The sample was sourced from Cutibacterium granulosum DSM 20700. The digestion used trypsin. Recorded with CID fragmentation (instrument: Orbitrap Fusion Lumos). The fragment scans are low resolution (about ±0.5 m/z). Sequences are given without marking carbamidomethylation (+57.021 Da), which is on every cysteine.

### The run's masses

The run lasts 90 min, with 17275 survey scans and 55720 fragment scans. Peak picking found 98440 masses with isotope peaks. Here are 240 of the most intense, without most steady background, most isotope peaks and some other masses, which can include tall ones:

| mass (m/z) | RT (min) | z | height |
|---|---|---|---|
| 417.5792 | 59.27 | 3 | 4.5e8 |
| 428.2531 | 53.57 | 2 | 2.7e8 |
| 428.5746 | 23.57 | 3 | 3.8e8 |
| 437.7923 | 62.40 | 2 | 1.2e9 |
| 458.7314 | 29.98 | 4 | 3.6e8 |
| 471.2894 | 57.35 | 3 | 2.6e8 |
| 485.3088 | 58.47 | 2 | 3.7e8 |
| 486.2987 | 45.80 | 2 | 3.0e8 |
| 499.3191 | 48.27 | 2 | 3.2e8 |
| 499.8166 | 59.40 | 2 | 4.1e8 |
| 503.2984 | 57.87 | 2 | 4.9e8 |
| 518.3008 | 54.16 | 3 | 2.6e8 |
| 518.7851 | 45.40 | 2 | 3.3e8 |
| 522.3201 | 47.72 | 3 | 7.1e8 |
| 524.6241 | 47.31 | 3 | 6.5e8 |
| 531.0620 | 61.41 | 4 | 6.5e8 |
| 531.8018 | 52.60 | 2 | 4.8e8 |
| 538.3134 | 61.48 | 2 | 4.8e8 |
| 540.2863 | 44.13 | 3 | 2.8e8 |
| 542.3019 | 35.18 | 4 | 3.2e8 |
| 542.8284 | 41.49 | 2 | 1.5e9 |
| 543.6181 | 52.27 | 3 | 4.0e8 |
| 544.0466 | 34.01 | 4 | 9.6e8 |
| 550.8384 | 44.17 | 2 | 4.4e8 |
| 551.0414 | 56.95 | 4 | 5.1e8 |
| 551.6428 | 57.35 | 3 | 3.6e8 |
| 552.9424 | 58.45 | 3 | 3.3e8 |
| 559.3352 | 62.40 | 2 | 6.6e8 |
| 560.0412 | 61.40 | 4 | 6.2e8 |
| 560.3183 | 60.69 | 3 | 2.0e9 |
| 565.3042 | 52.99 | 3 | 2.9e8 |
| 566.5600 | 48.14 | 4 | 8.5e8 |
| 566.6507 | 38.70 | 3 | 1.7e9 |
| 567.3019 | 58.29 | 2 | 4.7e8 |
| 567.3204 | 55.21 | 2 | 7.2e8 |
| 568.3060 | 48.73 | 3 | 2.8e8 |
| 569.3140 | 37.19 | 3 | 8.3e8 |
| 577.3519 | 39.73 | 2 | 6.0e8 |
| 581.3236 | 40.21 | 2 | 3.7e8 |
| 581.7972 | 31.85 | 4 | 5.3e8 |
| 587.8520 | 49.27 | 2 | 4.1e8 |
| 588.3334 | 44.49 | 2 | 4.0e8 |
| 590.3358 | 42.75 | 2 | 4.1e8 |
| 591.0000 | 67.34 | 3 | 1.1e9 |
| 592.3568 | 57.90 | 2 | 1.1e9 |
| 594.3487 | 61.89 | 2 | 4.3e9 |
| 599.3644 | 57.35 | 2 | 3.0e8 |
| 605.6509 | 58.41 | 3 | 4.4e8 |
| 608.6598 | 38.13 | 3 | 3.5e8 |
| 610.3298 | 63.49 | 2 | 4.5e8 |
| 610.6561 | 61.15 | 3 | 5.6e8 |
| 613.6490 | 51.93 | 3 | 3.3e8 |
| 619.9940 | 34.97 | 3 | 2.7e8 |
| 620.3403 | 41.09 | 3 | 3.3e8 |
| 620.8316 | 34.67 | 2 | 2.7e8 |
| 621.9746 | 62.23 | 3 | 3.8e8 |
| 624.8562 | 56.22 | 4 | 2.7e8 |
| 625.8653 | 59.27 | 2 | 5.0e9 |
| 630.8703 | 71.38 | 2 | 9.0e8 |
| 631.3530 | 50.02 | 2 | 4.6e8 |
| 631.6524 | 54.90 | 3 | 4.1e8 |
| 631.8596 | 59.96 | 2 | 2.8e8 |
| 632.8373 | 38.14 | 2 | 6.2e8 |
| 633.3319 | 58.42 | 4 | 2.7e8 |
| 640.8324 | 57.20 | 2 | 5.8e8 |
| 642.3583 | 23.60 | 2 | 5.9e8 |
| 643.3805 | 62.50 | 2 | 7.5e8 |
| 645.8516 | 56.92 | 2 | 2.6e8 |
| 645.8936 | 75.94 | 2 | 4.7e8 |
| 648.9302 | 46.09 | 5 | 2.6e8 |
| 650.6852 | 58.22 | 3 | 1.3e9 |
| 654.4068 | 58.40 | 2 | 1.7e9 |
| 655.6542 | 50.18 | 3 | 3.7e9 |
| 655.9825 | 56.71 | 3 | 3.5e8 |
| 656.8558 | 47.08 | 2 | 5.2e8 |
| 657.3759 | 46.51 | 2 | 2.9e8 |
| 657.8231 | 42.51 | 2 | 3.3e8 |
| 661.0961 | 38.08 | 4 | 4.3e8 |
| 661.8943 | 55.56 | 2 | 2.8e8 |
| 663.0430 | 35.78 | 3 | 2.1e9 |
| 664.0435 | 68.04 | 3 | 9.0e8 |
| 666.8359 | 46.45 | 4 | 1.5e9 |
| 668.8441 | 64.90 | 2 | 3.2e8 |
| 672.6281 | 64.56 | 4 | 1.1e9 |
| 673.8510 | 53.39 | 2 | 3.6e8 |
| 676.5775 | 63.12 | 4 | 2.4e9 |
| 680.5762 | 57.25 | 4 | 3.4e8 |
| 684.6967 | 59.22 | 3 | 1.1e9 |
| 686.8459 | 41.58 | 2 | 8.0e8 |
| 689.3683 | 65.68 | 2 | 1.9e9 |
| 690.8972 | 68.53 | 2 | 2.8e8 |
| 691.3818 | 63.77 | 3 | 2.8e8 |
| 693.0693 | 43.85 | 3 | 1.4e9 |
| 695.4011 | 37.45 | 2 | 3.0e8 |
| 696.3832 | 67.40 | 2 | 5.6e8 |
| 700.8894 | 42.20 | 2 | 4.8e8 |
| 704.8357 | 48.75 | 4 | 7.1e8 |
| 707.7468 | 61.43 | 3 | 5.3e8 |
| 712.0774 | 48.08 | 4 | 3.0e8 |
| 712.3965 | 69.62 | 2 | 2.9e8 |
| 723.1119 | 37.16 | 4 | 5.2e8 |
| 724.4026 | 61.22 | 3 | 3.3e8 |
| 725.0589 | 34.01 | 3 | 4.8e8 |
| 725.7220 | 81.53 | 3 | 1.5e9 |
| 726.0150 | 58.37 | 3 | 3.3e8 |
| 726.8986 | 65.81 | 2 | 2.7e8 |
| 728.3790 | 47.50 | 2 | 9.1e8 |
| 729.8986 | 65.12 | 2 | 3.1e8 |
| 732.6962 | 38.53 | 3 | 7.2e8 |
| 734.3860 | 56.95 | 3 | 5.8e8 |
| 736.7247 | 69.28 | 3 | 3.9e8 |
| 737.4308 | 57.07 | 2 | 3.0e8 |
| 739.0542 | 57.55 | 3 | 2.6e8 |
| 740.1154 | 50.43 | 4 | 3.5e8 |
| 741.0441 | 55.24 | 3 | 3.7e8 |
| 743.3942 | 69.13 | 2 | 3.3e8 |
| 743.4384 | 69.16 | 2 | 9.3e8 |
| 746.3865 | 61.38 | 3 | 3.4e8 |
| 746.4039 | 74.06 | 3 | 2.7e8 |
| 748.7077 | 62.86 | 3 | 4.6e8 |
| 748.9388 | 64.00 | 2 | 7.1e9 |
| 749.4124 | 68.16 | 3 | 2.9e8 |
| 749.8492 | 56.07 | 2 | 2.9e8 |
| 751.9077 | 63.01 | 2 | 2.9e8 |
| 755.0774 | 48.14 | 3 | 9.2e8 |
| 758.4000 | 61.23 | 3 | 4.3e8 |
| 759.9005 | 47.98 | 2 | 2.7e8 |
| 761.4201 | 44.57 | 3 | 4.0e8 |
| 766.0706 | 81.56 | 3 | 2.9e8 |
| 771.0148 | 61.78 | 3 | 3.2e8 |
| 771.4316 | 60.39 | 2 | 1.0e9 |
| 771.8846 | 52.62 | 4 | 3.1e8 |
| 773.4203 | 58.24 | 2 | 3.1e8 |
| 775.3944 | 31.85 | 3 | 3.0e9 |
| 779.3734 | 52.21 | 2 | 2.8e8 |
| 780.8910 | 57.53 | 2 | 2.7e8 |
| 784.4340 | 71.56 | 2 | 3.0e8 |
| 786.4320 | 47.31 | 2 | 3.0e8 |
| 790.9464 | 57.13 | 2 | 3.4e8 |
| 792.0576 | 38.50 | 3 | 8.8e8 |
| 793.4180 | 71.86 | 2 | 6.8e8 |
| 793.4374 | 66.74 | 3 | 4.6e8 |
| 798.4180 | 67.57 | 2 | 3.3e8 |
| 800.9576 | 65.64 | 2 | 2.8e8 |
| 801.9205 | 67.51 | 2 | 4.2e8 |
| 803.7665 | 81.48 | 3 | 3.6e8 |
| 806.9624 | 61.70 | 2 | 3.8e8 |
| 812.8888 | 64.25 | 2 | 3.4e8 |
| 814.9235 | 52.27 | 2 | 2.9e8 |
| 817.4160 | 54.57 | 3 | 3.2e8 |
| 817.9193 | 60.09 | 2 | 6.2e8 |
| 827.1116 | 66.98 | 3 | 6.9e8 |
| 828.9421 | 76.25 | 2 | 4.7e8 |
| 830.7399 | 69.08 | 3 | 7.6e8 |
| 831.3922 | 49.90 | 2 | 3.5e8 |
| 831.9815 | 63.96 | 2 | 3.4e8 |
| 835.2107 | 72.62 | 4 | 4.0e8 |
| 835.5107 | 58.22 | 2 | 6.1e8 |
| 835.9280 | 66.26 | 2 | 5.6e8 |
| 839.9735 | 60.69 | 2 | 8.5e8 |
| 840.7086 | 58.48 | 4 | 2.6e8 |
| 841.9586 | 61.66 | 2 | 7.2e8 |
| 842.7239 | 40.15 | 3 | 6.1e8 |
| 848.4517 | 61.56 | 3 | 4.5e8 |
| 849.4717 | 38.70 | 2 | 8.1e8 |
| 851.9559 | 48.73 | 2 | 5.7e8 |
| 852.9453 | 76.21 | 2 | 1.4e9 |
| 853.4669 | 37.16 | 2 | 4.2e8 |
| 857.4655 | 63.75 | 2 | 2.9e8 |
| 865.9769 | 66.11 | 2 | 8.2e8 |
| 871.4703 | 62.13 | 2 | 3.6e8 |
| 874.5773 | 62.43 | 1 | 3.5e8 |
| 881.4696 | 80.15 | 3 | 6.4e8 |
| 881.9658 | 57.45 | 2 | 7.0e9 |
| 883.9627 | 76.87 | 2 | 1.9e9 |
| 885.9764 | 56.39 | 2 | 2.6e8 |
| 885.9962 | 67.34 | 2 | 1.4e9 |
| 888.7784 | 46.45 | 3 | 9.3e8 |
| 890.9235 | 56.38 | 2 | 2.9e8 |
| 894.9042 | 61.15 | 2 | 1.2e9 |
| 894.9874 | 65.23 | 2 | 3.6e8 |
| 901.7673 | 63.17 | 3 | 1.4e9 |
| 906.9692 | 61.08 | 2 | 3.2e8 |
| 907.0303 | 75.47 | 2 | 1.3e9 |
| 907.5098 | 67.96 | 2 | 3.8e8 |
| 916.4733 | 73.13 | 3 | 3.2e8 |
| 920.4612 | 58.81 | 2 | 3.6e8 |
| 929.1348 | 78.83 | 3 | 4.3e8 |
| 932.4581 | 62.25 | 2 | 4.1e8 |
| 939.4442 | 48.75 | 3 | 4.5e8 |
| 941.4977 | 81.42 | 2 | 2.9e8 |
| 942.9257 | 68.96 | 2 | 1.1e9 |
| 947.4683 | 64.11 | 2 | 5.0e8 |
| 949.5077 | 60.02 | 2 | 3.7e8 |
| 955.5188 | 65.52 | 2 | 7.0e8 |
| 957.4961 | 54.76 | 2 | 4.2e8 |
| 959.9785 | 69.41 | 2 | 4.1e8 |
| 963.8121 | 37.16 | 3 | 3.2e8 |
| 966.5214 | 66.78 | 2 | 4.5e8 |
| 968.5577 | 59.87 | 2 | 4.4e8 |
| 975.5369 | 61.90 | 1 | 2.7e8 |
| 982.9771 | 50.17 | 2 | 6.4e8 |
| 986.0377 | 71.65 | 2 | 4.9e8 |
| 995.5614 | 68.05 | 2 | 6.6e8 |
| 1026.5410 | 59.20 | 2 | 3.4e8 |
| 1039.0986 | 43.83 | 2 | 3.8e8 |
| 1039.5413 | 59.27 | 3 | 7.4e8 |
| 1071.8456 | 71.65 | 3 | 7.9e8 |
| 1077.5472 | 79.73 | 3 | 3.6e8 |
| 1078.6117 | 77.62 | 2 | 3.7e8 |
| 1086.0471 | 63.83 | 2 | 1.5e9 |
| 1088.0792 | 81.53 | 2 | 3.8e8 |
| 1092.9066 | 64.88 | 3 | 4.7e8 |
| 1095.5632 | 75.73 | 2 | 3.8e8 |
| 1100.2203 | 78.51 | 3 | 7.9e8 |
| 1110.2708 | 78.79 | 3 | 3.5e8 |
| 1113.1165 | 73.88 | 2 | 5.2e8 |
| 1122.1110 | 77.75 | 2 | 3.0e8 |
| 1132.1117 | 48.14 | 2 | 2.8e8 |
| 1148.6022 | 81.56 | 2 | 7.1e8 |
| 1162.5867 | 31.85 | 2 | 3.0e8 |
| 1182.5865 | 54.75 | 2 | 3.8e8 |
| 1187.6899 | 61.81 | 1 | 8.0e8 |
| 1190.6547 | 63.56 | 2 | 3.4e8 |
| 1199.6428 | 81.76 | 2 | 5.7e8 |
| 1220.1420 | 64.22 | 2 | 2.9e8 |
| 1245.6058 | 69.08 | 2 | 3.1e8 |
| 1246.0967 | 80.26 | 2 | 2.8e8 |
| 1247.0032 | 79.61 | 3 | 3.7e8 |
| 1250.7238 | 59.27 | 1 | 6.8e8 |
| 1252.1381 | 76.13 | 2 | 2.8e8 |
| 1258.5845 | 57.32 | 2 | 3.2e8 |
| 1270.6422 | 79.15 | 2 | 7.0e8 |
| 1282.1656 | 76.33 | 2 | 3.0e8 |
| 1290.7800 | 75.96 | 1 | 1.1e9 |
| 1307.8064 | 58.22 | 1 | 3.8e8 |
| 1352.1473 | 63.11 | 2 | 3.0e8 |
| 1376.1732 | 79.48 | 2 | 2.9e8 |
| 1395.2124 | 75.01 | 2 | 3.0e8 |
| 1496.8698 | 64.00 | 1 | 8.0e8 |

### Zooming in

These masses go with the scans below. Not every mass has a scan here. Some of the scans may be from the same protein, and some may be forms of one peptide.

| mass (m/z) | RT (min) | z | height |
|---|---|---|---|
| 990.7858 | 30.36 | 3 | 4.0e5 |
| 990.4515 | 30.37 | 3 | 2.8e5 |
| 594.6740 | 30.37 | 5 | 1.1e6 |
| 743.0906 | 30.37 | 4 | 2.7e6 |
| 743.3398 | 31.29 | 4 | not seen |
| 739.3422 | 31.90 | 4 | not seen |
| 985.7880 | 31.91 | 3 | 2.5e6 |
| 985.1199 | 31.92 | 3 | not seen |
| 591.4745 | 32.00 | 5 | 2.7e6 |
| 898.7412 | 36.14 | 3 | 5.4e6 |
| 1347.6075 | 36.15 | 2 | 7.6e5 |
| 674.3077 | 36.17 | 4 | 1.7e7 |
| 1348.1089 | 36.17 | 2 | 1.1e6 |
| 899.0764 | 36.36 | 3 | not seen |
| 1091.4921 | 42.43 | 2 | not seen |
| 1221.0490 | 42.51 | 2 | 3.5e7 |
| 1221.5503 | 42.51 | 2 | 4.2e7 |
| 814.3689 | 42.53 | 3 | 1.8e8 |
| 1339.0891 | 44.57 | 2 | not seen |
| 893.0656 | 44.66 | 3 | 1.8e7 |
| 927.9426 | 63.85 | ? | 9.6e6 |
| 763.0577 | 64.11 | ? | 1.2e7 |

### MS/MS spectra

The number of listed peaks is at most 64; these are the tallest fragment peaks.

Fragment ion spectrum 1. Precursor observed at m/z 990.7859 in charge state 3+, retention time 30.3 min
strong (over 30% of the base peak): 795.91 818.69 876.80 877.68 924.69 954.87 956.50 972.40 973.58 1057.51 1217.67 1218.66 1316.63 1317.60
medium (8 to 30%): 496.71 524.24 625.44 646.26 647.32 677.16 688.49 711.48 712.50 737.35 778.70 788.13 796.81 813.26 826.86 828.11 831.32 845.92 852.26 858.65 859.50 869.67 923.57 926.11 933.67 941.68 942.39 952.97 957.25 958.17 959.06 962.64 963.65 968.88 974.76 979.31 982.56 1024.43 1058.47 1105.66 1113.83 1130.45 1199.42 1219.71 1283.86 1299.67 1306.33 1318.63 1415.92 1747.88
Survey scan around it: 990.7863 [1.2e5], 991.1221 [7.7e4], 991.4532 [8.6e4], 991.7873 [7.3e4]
Interpreted peaks: 1316.63 y11 | 1217.67 y10 | 876.80 b15++ | 1057.51 y9 | 1218.66 y10 M+1 | 818.69 b14-H2O++ | 1317.60 y11 M+1 | 956.50 y8 | 1415.92 y12 | 711.48 b6 | 923.57 b8 | 1130.45 y19++ | 942.39 y16++ | 933.67 y16-H2O++ | 1299.67 y11-NH3 | 1058.47 y9 M+1 | 957.25 b16++ | 941.68 y24+++ | 712.50 b6 M+1 | 524.24 y4 | 625.44 y5 | 1283.86 y22++ | 1024.43 y17++
Plausible peptides:
1) M(ox)KQGIHPDYHETTVVCTCGNTFTTR as its M+1 isotope (prob. 95%)

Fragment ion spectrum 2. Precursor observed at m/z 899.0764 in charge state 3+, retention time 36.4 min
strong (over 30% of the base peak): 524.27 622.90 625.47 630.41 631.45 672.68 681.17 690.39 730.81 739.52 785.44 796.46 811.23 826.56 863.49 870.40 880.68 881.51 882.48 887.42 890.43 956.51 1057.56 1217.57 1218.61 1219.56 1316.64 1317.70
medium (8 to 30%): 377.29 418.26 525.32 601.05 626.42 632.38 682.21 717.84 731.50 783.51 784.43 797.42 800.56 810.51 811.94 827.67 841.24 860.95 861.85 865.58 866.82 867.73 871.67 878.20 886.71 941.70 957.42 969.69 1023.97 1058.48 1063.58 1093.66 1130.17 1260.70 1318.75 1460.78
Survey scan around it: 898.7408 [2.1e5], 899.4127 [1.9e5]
Interpreted peaks: 796.46 y7 | 1217.57 y10 | 1316.64 y11 | 739.52 y6 or b13++ | 1057.56 y9 | 1218.61 y10 M+1 | 956.51 y8 | 1317.70 y11 M+1 | 524.27 y4 | 625.47 y5 | 797.42 y7 M+1 | 1058.48 y9 M+1 | 800.56 y14-H2O++ | 957.42 y8 M+1 | 1130.17 y19++ | 377.29 y3 | 810.51 b14-H2O++ | 969.69 b17-H2O++ | 1023.97 y17++ | 1460.78 b13-NH3 | 418.26 b4-H2O | 1260.70 b22++ | 525.32 y4 M+1 | 860.95 b15-H2O++
Plausible peptides:
1) QGIHPDYHETTVVCTCGNTFTTR as its M+1 isotope (prob. 98%)

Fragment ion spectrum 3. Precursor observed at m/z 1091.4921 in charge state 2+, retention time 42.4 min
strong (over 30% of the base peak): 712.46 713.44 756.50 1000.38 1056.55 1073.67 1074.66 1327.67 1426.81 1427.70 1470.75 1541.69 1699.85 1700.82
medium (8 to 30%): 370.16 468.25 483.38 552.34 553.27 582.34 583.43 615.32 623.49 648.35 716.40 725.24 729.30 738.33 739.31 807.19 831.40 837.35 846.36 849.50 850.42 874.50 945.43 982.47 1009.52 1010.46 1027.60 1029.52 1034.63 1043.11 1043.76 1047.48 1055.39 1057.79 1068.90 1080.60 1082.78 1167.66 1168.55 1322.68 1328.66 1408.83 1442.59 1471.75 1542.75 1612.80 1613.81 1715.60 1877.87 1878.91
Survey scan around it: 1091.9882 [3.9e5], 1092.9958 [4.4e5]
Interpreted peaks: 712.46 y6 | 1470.75 b14 | 1327.67 y11 | 1426.81 y12 | 1541.69 y13 | 1699.85 y15 | 756.50 b8 | 713.44 y6 M+1 | 1427.70 y12 M+1 | 1700.82 y15 M+1 | 1009.52 y8 | 1471.75 b14 M+1 | 1612.80 y14 | 807.19 y14++ | 850.42 y15++ | 370.16 b4 | 1328.66 y11 M+1 | 1542.75 y13 M+1 | 849.50 y7 | 1167.66 y10 | 468.25 y4 | 1080.60 y9 | 483.38 b5 | 1168.55 y10 M+1 | 623.49 b7-H2O | 552.34 b6-H2O | 1010.46 y8 M+1 | 1082.78 p-H2O++ | 615.32 y5 | 1043.11 y19++ | 1878.91 b17 M+1 | 1613.81 y14 M+1 | 1877.87 b17
Plausible peptides:
1) PSGQLSADVCSACHPFYTGK (prob. 99%)

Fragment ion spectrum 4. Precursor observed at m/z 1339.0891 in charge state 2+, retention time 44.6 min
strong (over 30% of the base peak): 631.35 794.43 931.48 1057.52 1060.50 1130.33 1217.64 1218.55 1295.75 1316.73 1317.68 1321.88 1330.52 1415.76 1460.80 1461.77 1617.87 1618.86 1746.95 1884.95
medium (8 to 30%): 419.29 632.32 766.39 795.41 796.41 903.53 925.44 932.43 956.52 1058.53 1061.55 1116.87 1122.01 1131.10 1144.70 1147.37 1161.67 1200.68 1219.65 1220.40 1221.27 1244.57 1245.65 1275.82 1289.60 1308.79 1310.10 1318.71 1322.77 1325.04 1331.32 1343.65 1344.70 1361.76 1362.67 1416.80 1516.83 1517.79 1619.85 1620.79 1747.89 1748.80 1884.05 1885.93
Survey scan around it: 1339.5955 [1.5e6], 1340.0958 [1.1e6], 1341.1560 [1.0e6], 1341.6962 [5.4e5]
Interpreted peaks: 1217.64 y10 | 1316.73 y11 | 631.35 b6 | 1317.68 y11 M+1 | 1218.55 y10 M+1 | 1617.87 y14 | 1618.86 y14 M+1 | 1460.80 b13 | 1461.77 b13 M+1 | 1130.33 y19++ | 1060.50 b9 | 1746.95 y15 | 1415.76 y12 | 1330.52 p-H2O++ | 794.43 b7 | 931.48 b8 | 1057.52 y9 | 1747.89 y15 M+1 | 1416.80 y12 M+1 | 1061.55 b9 M+1 | 1884.05 y16 | 1516.83 y13 | 1517.79 y13 M+1 | 632.32 b6 M+1 | 1343.65 b12-H2O | 419.29 b4 | 1161.67 b10 | 956.52 y8 | 1245.65 b11-NH3 | 766.39 a7 | 795.41 b7 M+1 | 1058.53 y9 M+1 | 1244.57 b11-H2O | 1362.67 b12 M+1 | 903.53 a8 | 1361.76 b12 | 1200.68 y10-NH3 | 932.43 b8 M+1 | 1144.70 b10-NH3
Plausible peptides:
1) (pyro)-QGIHPDYHETTVVCTCGNTFTTR (prob. 99%)

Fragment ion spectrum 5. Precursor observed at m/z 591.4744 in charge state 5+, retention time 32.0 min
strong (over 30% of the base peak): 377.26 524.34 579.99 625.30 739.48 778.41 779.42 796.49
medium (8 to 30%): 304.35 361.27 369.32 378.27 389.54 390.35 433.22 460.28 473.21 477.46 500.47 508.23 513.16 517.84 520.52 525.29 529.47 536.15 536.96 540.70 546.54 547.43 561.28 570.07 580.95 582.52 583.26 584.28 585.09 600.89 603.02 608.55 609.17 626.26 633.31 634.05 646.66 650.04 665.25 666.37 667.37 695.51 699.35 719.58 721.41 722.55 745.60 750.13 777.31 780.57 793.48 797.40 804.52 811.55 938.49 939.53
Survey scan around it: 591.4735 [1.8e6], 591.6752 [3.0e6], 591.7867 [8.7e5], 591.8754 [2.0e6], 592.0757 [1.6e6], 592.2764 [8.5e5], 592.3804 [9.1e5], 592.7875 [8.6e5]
Interpreted peaks: 524.34 y4 | 778.41 y7-H2O | 377.26 y3 | 796.49 y7 | 625.30 y5 | 579.99 b15+++ | 739.48 y6 | 721.41 y6-H2O or y18+++ | 797.40 y7 M+1 | 525.29 y4 M+1 | 626.26 y5 M+1 | 695.51 b6 | 719.58 b12++ | 938.49 y8-H2O
Plausible peptides:
1) MKQGIHPDYHETTVVCTCGNTFTTR (prob. 99%)

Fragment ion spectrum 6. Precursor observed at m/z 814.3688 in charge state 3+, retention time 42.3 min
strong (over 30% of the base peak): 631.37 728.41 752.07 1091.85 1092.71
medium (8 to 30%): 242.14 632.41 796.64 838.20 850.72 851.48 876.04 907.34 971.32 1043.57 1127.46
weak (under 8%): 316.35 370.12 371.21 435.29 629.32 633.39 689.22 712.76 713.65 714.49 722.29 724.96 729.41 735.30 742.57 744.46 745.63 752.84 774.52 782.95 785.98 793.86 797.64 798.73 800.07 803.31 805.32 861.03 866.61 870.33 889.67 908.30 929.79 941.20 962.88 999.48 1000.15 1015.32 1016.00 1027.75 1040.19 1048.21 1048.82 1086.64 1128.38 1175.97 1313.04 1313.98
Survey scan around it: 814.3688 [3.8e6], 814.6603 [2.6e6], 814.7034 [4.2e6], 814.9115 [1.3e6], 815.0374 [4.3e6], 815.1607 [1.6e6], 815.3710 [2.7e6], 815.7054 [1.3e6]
Compared with scan 3, this peptide measures about 259.11 Da heavier. The peaks in common include scan 3's y15++. Shifted by that mass: that scan's b4 to 629.32 (b7 here), b5 to 742.57 (b8 here).
Interpreted peaks: 728.41 y20+++ | 1091.85 y20++ | 752.07 y21+++ | 1127.46 y21++ | 850.72 y15++ | 907.34 y16++ | 796.64 b16++ | 971.32 y17++ | 242.14 b3-H2O | 742.57 b8 | 999.48 y18++ | 629.32 b7
Plausible peptides:
1) STAPSGQLSADVCSACHPFYTGK (prob. 90%)

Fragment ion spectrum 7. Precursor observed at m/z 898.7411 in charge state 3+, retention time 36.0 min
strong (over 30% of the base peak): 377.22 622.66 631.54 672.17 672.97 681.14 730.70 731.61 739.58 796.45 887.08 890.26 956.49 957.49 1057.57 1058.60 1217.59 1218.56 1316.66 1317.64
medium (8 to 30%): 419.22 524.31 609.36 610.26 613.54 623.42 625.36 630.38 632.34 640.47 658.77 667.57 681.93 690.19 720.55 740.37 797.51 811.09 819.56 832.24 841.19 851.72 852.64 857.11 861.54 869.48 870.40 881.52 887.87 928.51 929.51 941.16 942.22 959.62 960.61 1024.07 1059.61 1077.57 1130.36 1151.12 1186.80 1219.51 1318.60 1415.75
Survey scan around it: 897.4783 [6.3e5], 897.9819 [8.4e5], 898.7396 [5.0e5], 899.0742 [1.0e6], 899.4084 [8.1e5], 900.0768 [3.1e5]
Against scan 4, this peptide measures about 17.04 Da heavier. Recurring here: that scan's y8, y9, y10, y11, y12 and y19++. Moved by the same mass: scan 4's b9 to 1077.57.
Interpreted peaks: 1217.59 y10 | 1316.66 y11 | 1218.56 y10 M+1 | 796.45 y7 | 1057.57 y9 | 681.14 b12-H2O++ | 739.58 b13++ or y6 | 956.49 y8 | 1317.64 y11 M+1 | 631.54 b11-H2O++ | 1058.60 y9 M+1 | 957.49 y8 M+1 | 377.22 y3 | 819.56 b14++ | 797.51 y7 M+1 | 658.77 y11++ | 690.19 b12++ | 524.31 y4 | 609.36 y10++ | 625.36 y5 | 1130.36 y19++ | 1024.07 y17++ | 640.47 b11++ | 1077.57 b9 | 630.38 b6-H2O | 941.16 b16-H2O++ | 1415.75 y12
Plausible peptides:
1) QGIHPDYHETTVVCTCGNTFTTR (prob. 99%)

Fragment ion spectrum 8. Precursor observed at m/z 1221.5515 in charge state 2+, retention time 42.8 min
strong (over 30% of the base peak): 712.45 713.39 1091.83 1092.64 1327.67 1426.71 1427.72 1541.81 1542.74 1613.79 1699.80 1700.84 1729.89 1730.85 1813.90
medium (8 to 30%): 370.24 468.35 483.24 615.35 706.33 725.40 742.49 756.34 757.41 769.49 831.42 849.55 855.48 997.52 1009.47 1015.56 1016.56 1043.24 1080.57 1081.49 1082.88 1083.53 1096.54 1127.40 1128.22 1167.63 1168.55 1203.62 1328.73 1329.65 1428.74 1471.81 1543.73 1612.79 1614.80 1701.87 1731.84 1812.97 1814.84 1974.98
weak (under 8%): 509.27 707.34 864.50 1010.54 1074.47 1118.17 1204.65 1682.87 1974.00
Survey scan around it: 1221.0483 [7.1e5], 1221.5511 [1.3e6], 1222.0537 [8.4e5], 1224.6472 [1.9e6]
Interpreted peaks: 712.45 y6 | 1091.83 y20++ | 1730.85 b17 M+1 | 1426.71 y12 | 1700.84 y15 M+1 | 1699.80 y15 | 1729.89 b17 | 1327.67 y11 | 1541.81 y13 | 1542.74 y13 M+1 | 713.39 y6 M+1 | 1127.40 y21++ | 1328.73 y11 M+1 | 1612.79 y14 | 1167.63 y10 | 1015.56 b11 | 1009.47 y8 | 468.35 y4 | 1812.97 y16 | 849.55 y7 | 1080.57 y9 | 831.42 y7-H2O | 483.24 b6-H2O | 1974.98 b19 M+1 | 725.40 b8-NH3 | 997.52 b11-H2O | 1043.24 y19++ | 742.49 b8 | 1096.54 b12-H2O | 615.35 y5 | 1118.17 y21-H2O++ | 1010.54 y8 M+1 | 1682.87 y15-NH3 | 1974.00 b19
Plausible peptides:
1) STAPSGQLSADVCSACHPFYTGK as its M+1 isotope (prob. 99%)

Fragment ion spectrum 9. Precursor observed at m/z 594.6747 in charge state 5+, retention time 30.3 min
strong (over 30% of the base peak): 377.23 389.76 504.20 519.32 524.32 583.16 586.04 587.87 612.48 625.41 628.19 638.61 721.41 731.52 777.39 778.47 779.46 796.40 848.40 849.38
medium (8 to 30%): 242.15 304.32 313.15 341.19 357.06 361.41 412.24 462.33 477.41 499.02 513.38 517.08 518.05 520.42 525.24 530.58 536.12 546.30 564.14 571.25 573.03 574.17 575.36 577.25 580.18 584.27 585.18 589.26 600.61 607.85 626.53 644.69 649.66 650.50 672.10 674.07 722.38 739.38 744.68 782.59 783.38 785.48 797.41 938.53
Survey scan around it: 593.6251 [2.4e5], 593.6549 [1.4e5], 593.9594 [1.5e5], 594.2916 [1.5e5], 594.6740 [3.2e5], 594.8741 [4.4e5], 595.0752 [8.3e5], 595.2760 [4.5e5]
Relative to scan 5, this peptide measures about 16.00 Da heavier. Recurring here: scan 5's y3, y4, y5, y6 and y7.
Interpreted peaks: 524.32 y4 | 612.48 b10++ | 796.40 y7 | 377.23 y3 | 638.61 b16+++ | 625.41 y5 | 721.41 y18+++ or y6-H2O | 519.32 b13+++ | 525.24 y4 M+1 | 739.38 y6 | 797.41 y7 M+1 | 626.53 y5 M+1 | 462.33 b8++
Plausible peptides:
1) M(ox)KQGIHPDYHETTVVCTCGNTFTTR (prob. 99%)

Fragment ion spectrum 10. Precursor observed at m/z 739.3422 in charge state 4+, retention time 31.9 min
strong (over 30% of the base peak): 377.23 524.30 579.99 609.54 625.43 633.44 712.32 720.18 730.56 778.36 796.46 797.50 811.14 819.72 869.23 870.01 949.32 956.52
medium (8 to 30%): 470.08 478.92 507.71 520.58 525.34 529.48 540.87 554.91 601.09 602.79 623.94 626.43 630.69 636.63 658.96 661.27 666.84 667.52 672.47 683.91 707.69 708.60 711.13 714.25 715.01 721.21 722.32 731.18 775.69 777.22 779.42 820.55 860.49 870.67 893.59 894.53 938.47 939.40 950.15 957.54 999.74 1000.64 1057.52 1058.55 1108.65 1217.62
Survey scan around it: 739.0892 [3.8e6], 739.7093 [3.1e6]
Interpreted peaks: 869.23 b15++ | 796.46 y7 | 524.30 y4 | 579.99 b15+++ | 819.72 b14++ | 949.32 b16++ | 797.50 y7 M+1 | 956.52 y8 | 377.23 y3 | 609.54 y10++ | 720.18 b18+++ | 625.43 y5 | 1057.52 y9 | 478.92 y8++ | 525.34 y4 M+1 | 1058.55 y9 M+1 | 529.48 y9++ | 999.74 b17++ | 957.54 y8 M+1 | 626.43 y5 M+1 | 939.40 y8-NH3 | 658.96 y11++ | 938.47 y8-H2O | 1217.62 y10
Plausible peptides:
1) MKQGIHPDYHETTVVCTCGNTFTTR as its M+1 isotope (prob. 80%)
2) MKQ(deam)GIHPDYHETTVVCTCGNTFTTR (prob. 10%)

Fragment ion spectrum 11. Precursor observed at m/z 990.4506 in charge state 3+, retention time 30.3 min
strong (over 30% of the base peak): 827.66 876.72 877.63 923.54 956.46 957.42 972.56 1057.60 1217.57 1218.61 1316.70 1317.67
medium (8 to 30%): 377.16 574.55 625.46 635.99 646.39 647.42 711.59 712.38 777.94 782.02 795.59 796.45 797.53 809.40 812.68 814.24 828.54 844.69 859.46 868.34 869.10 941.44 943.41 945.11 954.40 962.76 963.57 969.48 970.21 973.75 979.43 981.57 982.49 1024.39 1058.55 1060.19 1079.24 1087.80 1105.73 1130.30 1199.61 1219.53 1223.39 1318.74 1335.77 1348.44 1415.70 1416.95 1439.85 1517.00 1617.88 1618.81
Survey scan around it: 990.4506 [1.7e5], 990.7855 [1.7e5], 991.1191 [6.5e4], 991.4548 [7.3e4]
Against scan 5, this peptide measures about 15.99 Da heavier. Shared peaks include that scan's y5 and y7. Moved by the same mass: that scan's b6 to 711.59.
Interpreted peaks: 1217.57 y10 | 1316.70 y11 | 1057.60 y9 | 827.66 b14++ | 957.42 b16++ | 876.72 b15++ | 1317.67 y11 M+1 | 1218.61 y10 M+1 | 956.46 y8 | 923.54 b8 | 796.45 y7 | 1617.88 y14 | 1024.39 y17++ | 1058.55 y9 M+1 | 711.59 b6 | 777.94 b13++ | 1130.30 y19++ | 1335.77 b11-NH3 | 574.55 b5 | 1415.70 y12 | 1199.61 y10-H2O | 1618.81 y14 M+1 | 1087.80 b18++ | 625.46 y5 | 809.40 y14++
Plausible peptides:
1) M(ox)KQGIHPDYHETTVVCTCGNTFTTR (prob. 99%)

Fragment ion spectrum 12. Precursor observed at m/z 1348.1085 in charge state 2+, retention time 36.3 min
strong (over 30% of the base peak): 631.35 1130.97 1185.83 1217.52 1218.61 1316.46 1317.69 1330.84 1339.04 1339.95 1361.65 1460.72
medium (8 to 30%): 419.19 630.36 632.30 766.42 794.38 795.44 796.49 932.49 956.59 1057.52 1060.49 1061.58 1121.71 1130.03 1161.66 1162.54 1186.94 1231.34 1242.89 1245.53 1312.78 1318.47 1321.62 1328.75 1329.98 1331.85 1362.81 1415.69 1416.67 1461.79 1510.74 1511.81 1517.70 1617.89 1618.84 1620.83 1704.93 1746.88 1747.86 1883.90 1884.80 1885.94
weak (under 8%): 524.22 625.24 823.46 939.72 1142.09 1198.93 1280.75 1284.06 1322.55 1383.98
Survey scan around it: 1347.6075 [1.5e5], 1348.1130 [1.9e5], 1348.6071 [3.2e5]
Interpreted peaks: 631.35 b6-NH3 | 1339.04 p-H2O++ | 1217.52 y10 | 1460.72 b13-NH3 | 1361.65 b12-NH3 | 1316.46 y11 | 1617.89 y14 | 1883.90 y16 | 1415.69 y12 | 1884.80 y16 M+1 | 419.19 b4-NH3 | 1461.79 b13-NH3 M+1 | 630.36 b6-H2O | 1057.52 y9 | 1362.81 b12-NH3 M+1 | 632.30 b6-NH3 M+1 | 1161.66 b10-NH3 | 1618.84 y14 M+1 | 1130.03 y19++ | 1060.49 b9-NH3 | 1162.54 b10-NH3 M+1 | 1746.88 y15 | 794.38 b7-NH3 | 1416.67 y12 M+1 | 1747.86 y15 M+1 | 956.59 y8 | 1620.83 b14-NH3 | 524.22 y4 | 1284.06 y22++ | 1198.93 y20++ | 625.24 y5
Plausible peptides:
1) QGIHPDYHETTVVCTCGNTFTTR as its M+1 isotope (prob. 60%)
2) Q(deam)GIHPDYHETTVVCTCGNTFTTR (prob. 35%)

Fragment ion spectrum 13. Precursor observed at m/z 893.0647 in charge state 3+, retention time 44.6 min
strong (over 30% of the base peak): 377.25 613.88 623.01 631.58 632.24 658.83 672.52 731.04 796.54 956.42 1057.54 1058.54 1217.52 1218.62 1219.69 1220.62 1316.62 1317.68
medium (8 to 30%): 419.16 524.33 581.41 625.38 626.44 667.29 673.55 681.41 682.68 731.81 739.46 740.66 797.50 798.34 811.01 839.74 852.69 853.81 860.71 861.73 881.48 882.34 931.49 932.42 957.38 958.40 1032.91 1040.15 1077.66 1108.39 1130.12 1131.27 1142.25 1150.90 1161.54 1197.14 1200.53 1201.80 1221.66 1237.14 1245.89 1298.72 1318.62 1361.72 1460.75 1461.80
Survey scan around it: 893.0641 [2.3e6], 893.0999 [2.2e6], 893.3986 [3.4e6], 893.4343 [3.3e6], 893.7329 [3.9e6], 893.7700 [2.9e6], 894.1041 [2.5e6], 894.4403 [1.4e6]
The same neutral mass as scan 4, in a different charge state and at about the same time. The peaks in common include that scan's b10, b12, b13, y8, y9, y10, y11 and y19++.
Interpreted peaks: 1217.52 y10 | 1218.62 y10 M+1 | 672.52 b12-H2O++ | 731.04 b13++ | 1316.62 y11 | 796.54 y7 | 1057.54 y9 | 631.58 b11++ | 956.42 y8 | 1058.54 y9 M+1 | 377.25 y3 | 1317.68 y11 M+1 | 658.83 y11++ | 419.16 b4 | 1130.12 y19++ | 524.33 y4 | 957.38 y8 M+1 | 811.01 b14++ | 1461.80 b13 M+1 | 797.50 y7 M+1 | 581.41 b10++ | 681.41 b12++ | 1460.75 b13 | 625.38 y5 | 1150.90 b20++ | 1142.25 b20-H2O++ | 1200.53 y10-NH3 | 739.46 y6 | 1201.80 b21++ | 1361.72 b12 | 1077.66 b19++ | 1161.54 b10 | 931.49 b8 | 626.44 y5 M+1
Plausible peptides:
1) (pyro)-QGIHPDYHETTVVCTCGNTFTTR (prob. 99%)

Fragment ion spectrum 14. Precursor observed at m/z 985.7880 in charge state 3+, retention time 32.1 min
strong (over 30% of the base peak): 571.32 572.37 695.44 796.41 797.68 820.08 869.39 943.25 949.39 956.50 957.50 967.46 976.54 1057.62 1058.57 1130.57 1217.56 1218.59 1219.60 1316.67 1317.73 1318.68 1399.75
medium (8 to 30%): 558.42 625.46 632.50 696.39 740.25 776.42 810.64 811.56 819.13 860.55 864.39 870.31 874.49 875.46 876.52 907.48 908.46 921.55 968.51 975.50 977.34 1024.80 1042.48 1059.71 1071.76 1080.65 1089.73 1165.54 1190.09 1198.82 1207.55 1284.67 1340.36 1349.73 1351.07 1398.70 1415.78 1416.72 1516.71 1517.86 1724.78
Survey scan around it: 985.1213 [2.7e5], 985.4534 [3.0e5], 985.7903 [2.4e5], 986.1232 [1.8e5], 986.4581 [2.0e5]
Interpreted peaks: 1218.59 y10 | 869.39 b15++ | 949.39 b16++ | 695.44 b6 | 943.25 y16++ | 1058.57 y9 | 957.50 y8 | 1130.57 y19++ | 1219.60 y10 M+1 | 907.48 b8 | 1190.09 y20-H2O++ | 1059.71 y9 M+1 | 558.42 b5 | 696.39 b6 M+1 | 625.46 y5 | 1398.70 y12-H2O | 874.49 y15++ | 1024.80 y17++ | 1165.54 b20++ | 1340.36 b23++
Plausible peptides:
1) MKQGIHPDYHETTVVCTCGN(deam)TFTTR as its M+1 isotope (prob. 60%)
2) MKQGIHPDYHETTVVCTCGNTFTTR as its M+2 isotope (prob. 20%)
3) something unlisted (prob. 20%)

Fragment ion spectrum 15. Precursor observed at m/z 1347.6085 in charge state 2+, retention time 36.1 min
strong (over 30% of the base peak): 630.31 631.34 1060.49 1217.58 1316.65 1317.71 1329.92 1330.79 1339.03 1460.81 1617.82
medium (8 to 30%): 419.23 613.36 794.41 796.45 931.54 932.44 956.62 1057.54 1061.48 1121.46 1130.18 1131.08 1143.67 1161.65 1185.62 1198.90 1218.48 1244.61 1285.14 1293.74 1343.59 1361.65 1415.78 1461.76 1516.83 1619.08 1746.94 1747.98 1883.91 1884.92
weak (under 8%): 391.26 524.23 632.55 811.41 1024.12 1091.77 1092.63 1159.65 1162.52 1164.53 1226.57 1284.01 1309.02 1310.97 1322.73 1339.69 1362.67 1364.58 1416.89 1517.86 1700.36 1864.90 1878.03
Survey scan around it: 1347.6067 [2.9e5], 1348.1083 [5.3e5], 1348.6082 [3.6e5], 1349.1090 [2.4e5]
Same neutral mass as scan 7, in a different charge state and at about the same time. Shared peaks include that scan's y7, y8, y9, y10, y11, y12, y17++ and y19++.
Interpreted peaks: 1316.65 y11 | 631.34 b6-NH3 | 1217.58 y10 | 1317.71 y11 M+1 | 1060.49 b9-NH3 | 1617.82 y14 | 1339.03 p-H2O++ | 1460.81 b13-NH3 | 630.31 b6-H2O | 1130.18 y19++ | 419.23 b4-NH3 | 1361.65 b12-NH3 | 1461.76 b13-NH3 M+1 | 1746.94 y15 | 1218.48 y10 M+1 | 1198.90 y20++ | 1415.78 y12 | 1061.48 b9-NH3 M+1 | 794.41 b7-NH3 | 796.45 y7 | 1516.83 y13 | 931.54 b8-NH3 | 1883.91 y16 | 1161.65 b10-NH3 | 956.62 y8 | 1747.98 y15 M+1 | 1057.54 y9 | 932.44 b8-NH3 M+1 | 524.23 y4 | 1024.12 y17++ | 1362.67 b12-NH3 M+1 | 1416.89 y12 M+1 | 811.41 b7 | 1517.86 y13 M+1 | 1159.65 b20++ | 1162.52 b10-NH3 M+1
Plausible peptides:
1) QGIHPDYHETTVVCTCGNTFTTR (prob. 99%)

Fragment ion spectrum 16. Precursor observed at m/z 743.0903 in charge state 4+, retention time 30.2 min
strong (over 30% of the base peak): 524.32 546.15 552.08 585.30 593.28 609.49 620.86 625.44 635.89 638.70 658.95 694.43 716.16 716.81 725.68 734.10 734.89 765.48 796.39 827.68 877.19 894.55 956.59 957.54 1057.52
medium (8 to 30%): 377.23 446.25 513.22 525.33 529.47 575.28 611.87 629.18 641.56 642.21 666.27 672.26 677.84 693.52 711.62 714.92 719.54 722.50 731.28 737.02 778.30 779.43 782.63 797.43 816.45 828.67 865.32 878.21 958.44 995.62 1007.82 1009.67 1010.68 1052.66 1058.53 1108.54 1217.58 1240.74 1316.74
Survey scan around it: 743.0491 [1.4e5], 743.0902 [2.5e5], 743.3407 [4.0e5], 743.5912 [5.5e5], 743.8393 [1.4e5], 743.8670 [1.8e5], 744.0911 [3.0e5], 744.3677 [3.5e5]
Same neutral mass as scan 11, at another charge and at about the same time. Shared peaks include scan 11's b14++, b15++, y5, y7, y8, y9, y10 and y11.
Interpreted peaks: 796.39 y7 | 877.19 b15++ | 585.30 b15+++ | 956.59 y8 | 524.32 y4 | 827.68 b14++ | 725.68 b18+++ | 609.49 y10++ | 638.70 b16+++ | 957.54 y8 M+1 | 1057.52 y9 | 625.44 y5 | 552.08 b14+++ | 658.95 y11++ | 377.23 y3 | 797.43 y7 M+1 | 1217.58 y10 | 1058.53 y9 M+1 | 672.26 b17+++ | 779.43 y7-NH3 | 529.47 y9++ | 525.33 y4 M+1 | 1007.82 b17++ | 782.63 b20+++ | 1316.74 y11
Plausible peptides:
1) M(ox)KQGIHPDYHETTVVCTCGNTFTTR (prob. 90%)

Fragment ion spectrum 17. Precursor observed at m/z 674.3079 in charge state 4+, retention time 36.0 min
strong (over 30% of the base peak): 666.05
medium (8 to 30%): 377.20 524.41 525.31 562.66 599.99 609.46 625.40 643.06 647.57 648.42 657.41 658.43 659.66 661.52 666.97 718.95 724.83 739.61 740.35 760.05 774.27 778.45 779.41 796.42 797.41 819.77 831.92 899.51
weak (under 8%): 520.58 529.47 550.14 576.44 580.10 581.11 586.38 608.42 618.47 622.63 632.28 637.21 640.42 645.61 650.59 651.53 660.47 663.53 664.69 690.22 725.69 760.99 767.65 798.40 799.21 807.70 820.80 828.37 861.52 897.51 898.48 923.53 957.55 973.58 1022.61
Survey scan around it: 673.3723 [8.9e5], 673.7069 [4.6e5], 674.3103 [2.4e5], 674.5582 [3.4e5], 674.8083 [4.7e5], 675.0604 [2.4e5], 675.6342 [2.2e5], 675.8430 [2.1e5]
Same neutral mass as scan 7, in a different charge state and at about the same time. The peaks in common include that scan's b11++, b14++, y3, y4, y5, y7 and y10++.
Interpreted peaks: 524.41 y4 | 739.61 b13++ or y6 | 796.42 y7 | 377.20 y3 | 625.40 y5 | 819.77 b14++ | 797.41 y7 M+1 | 609.46 y10++ | 778.45 y7-H2O | 525.31 y4 M+1 | 640.42 b11++ | 608.42 y5-NH3
Plausible peptides:
1) QGIHPDYHETTVVCTCGNTFTTR (prob. 99%)

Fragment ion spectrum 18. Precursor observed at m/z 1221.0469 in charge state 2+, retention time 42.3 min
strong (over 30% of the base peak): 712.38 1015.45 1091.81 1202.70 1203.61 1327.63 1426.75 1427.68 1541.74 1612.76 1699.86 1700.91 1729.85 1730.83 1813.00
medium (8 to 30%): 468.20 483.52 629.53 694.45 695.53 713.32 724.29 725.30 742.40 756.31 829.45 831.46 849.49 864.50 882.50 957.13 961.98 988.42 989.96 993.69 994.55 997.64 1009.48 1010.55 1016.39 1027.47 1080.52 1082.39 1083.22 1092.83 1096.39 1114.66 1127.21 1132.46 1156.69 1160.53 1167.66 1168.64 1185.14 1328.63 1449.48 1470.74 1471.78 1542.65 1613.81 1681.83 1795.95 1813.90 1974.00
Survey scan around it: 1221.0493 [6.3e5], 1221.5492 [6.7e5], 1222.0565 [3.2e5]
The same neutral mass as scan 6, at another charge and at about the same time. Recurring here: that scan's b7, b8, y20++ and y21++.
Interpreted peaks: 1091.81 y20++ | 712.38 y6 | 1426.75 y12 | 1699.86 y15 | 1729.85 b17 | 1327.63 y11 | 1541.74 y13 | 1427.68 y12 M+1 | 1700.91 y15 M+1 | 1015.45 b11 | 1813.00 y16 | 1612.76 y14 | 1730.83 b17 M+1 | 1167.66 y10 | 1813.90 y16 M+1 | 1328.63 y11 M+1 | 1542.65 y13 M+1 | 1127.21 y21++ | 1016.39 b11 M+1 | 1009.48 y8 | 849.49 y7 | 1613.81 y14 M+1 | 831.46 y7-H2O | 1080.52 y9 | 694.45 y6-H2O | 997.64 b11-H2O | 713.32 y6 M+1 | 468.20 y4 | 1114.66 b12 | 1168.64 y10 M+1 | 724.29 b8-H2O | 742.40 b8 | 1010.55 y8 M+1 | 1681.83 y15-H2O | 829.45 b9 | 1974.00 b19 | 882.50 b10-H2O | 695.53 y6-H2O M+1 | 629.53 b7 | 1795.95 y16-NH3
Plausible peptides:
1) STAPSGQLSADVCSACHPFYTGK (prob. 99%)

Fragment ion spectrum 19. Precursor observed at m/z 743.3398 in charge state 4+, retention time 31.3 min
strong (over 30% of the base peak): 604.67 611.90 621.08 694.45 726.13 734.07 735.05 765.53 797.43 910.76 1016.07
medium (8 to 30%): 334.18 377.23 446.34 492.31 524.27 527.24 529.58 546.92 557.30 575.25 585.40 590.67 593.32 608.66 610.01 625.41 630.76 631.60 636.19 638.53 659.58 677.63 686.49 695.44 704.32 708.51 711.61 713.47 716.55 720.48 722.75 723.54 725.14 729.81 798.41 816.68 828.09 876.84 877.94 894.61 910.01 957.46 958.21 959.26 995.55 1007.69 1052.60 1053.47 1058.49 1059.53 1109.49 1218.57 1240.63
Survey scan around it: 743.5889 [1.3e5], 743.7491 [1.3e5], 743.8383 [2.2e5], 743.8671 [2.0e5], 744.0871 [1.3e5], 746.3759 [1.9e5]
Against scan 9, this peptide measures about 0.99 Da heavier. The peaks in common include that scan's y3, y4 and y5.
Interpreted peaks: 797.43 y7 | 957.46 y8 | 524.27 y4 | 1058.49 y9 | 1218.57 y10 | 625.41 y5 | 610.01 y10++ | 798.41 y7 M+1 | 1059.53 y9 M+1 | 377.23 y3 | 557.30 b5-NH3 | 1007.69 b17++
Plausible peptides:
1) M(ox)KQGIHPDYHETTVVCTCGN(deam)TFTTR (prob. 85%)
2) something unlisted (prob. 15%)

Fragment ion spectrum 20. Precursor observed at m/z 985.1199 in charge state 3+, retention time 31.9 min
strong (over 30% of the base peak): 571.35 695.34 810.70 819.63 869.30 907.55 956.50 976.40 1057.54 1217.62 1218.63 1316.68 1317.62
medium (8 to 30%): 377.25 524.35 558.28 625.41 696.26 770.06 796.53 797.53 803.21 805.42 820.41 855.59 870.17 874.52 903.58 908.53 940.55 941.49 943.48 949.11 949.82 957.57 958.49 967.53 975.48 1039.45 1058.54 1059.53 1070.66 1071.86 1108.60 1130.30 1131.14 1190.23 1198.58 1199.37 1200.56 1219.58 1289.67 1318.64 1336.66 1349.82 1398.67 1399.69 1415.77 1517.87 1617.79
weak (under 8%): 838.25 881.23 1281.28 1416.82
The same neutral mass as scan 5, at another charge and at about the same time. Shared peaks include that scan's b6, y3, y4, y5 and y7.
Interpreted peaks: 1217.62 y10 | 1316.68 y11 | 819.63 b14++ | 1317.62 y11 M+1 | 1218.63 y10 M+1 | 869.30 b15++ | 810.70 b14-H2O++ or b21+++ | 1057.54 y9 | 956.50 y8 | 907.55 b8 | 695.34 b6 | 796.53 y7 | 1058.54 y9 M+1 | 957.57 y8 M+1 | 1415.77 y12 | 1398.67 y12-NH3 | 1198.58 y20++ | 908.53 b8 M+1 | 949.11 b16++ | 524.35 y4 | 625.41 y5 | 1130.30 y19++ | 797.53 y7 M+1 | 696.26 b6 M+1 | 558.28 b5 | 1336.66 b11 | 1399.69 y12-NH3 M+1 | 377.25 y3 | 1070.66 b9 or b18-H2O++ | 770.06 b13++ | 1617.79 y14 | 1416.82 y12 M+1
Plausible peptides:
1) MKQGIHPDYHETTVVCTCGNTFTTR (prob. 99%)

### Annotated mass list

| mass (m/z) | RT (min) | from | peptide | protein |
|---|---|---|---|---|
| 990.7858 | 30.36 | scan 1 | M(ox)KQGIHPDYHETTVVCTCGNTFTTR as its M+1 isotope | rpmE |
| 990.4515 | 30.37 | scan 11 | M(ox)KQGIHPDYHETTVVCTCGNTFTTR | rpmE |
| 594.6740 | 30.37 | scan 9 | M(ox)KQGIHPDYHETTVVCTCGNTFTTR | rpmE |
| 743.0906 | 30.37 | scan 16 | M(ox)KQGIHPDYHETTVVCTCGNTFTTR | rpmE |
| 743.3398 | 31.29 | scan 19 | M(ox)KQGIHPDYHETTVVCTCGN(deam)TFTTR | rpmE |
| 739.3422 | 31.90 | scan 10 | MKQGIHPDYHETTVVCTCGNTFTTR as its M+1 isotope (uncertain) | rpmE |
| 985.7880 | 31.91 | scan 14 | MKQGIHPDYHETTVVCTCGN(deam)TFTTR as its M+1 isotope (uncertain) | rpmE |
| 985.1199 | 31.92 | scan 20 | MKQGIHPDYHETTVVCTCGNTFTTR | rpmE |
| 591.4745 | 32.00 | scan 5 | MKQGIHPDYHETTVVCTCGNTFTTR | rpmE |
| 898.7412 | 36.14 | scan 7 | QGIHPDYHETTVVCTCGNTFTTR | rpmE |
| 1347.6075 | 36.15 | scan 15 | QGIHPDYHETTVVCTCGNTFTTR | rpmE |
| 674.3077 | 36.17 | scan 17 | QGIHPDYHETTVVCTCGNTFTTR | rpmE |
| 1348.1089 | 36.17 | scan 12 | QGIHPDYHETTVVCTCGNTFTTR as its M+1 isotope (uncertain) | rpmE |
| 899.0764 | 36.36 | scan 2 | QGIHPDYHETTVVCTCGNTFTTR as its M+1 isotope | rpmE |
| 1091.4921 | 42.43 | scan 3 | PSGQLSADVCSACHPFYTGK | rpmE |
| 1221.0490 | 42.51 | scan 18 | STAPSGQLSADVCSACHPFYTGK | rpmE |
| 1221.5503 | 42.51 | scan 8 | STAPSGQLSADVCSACHPFYTGK as its M+1 isotope | rpmE |
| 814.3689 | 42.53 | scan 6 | STAPSGQLSADVCSACHPFYTGK | rpmE |
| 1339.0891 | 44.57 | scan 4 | (pyro)-QGIHPDYHETTVVCTCGNTFTTR | rpmE |
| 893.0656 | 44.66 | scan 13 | (pyro)-QGIHPDYHETTVVCTCGNTFTTR | rpmE |
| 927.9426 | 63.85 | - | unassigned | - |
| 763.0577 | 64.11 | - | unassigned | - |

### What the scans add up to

- Scans 1, 2, 3, 4, 5, 6, 7, 8, 9, 10, 11, 12, 13, 14, 15, 16, 17, 18, 19 and 20: 4 peptides of Large ribosomal subunit protein bL31 (rpmE, U1GIM6). These scans cover residues 1-48 of its 71 residues.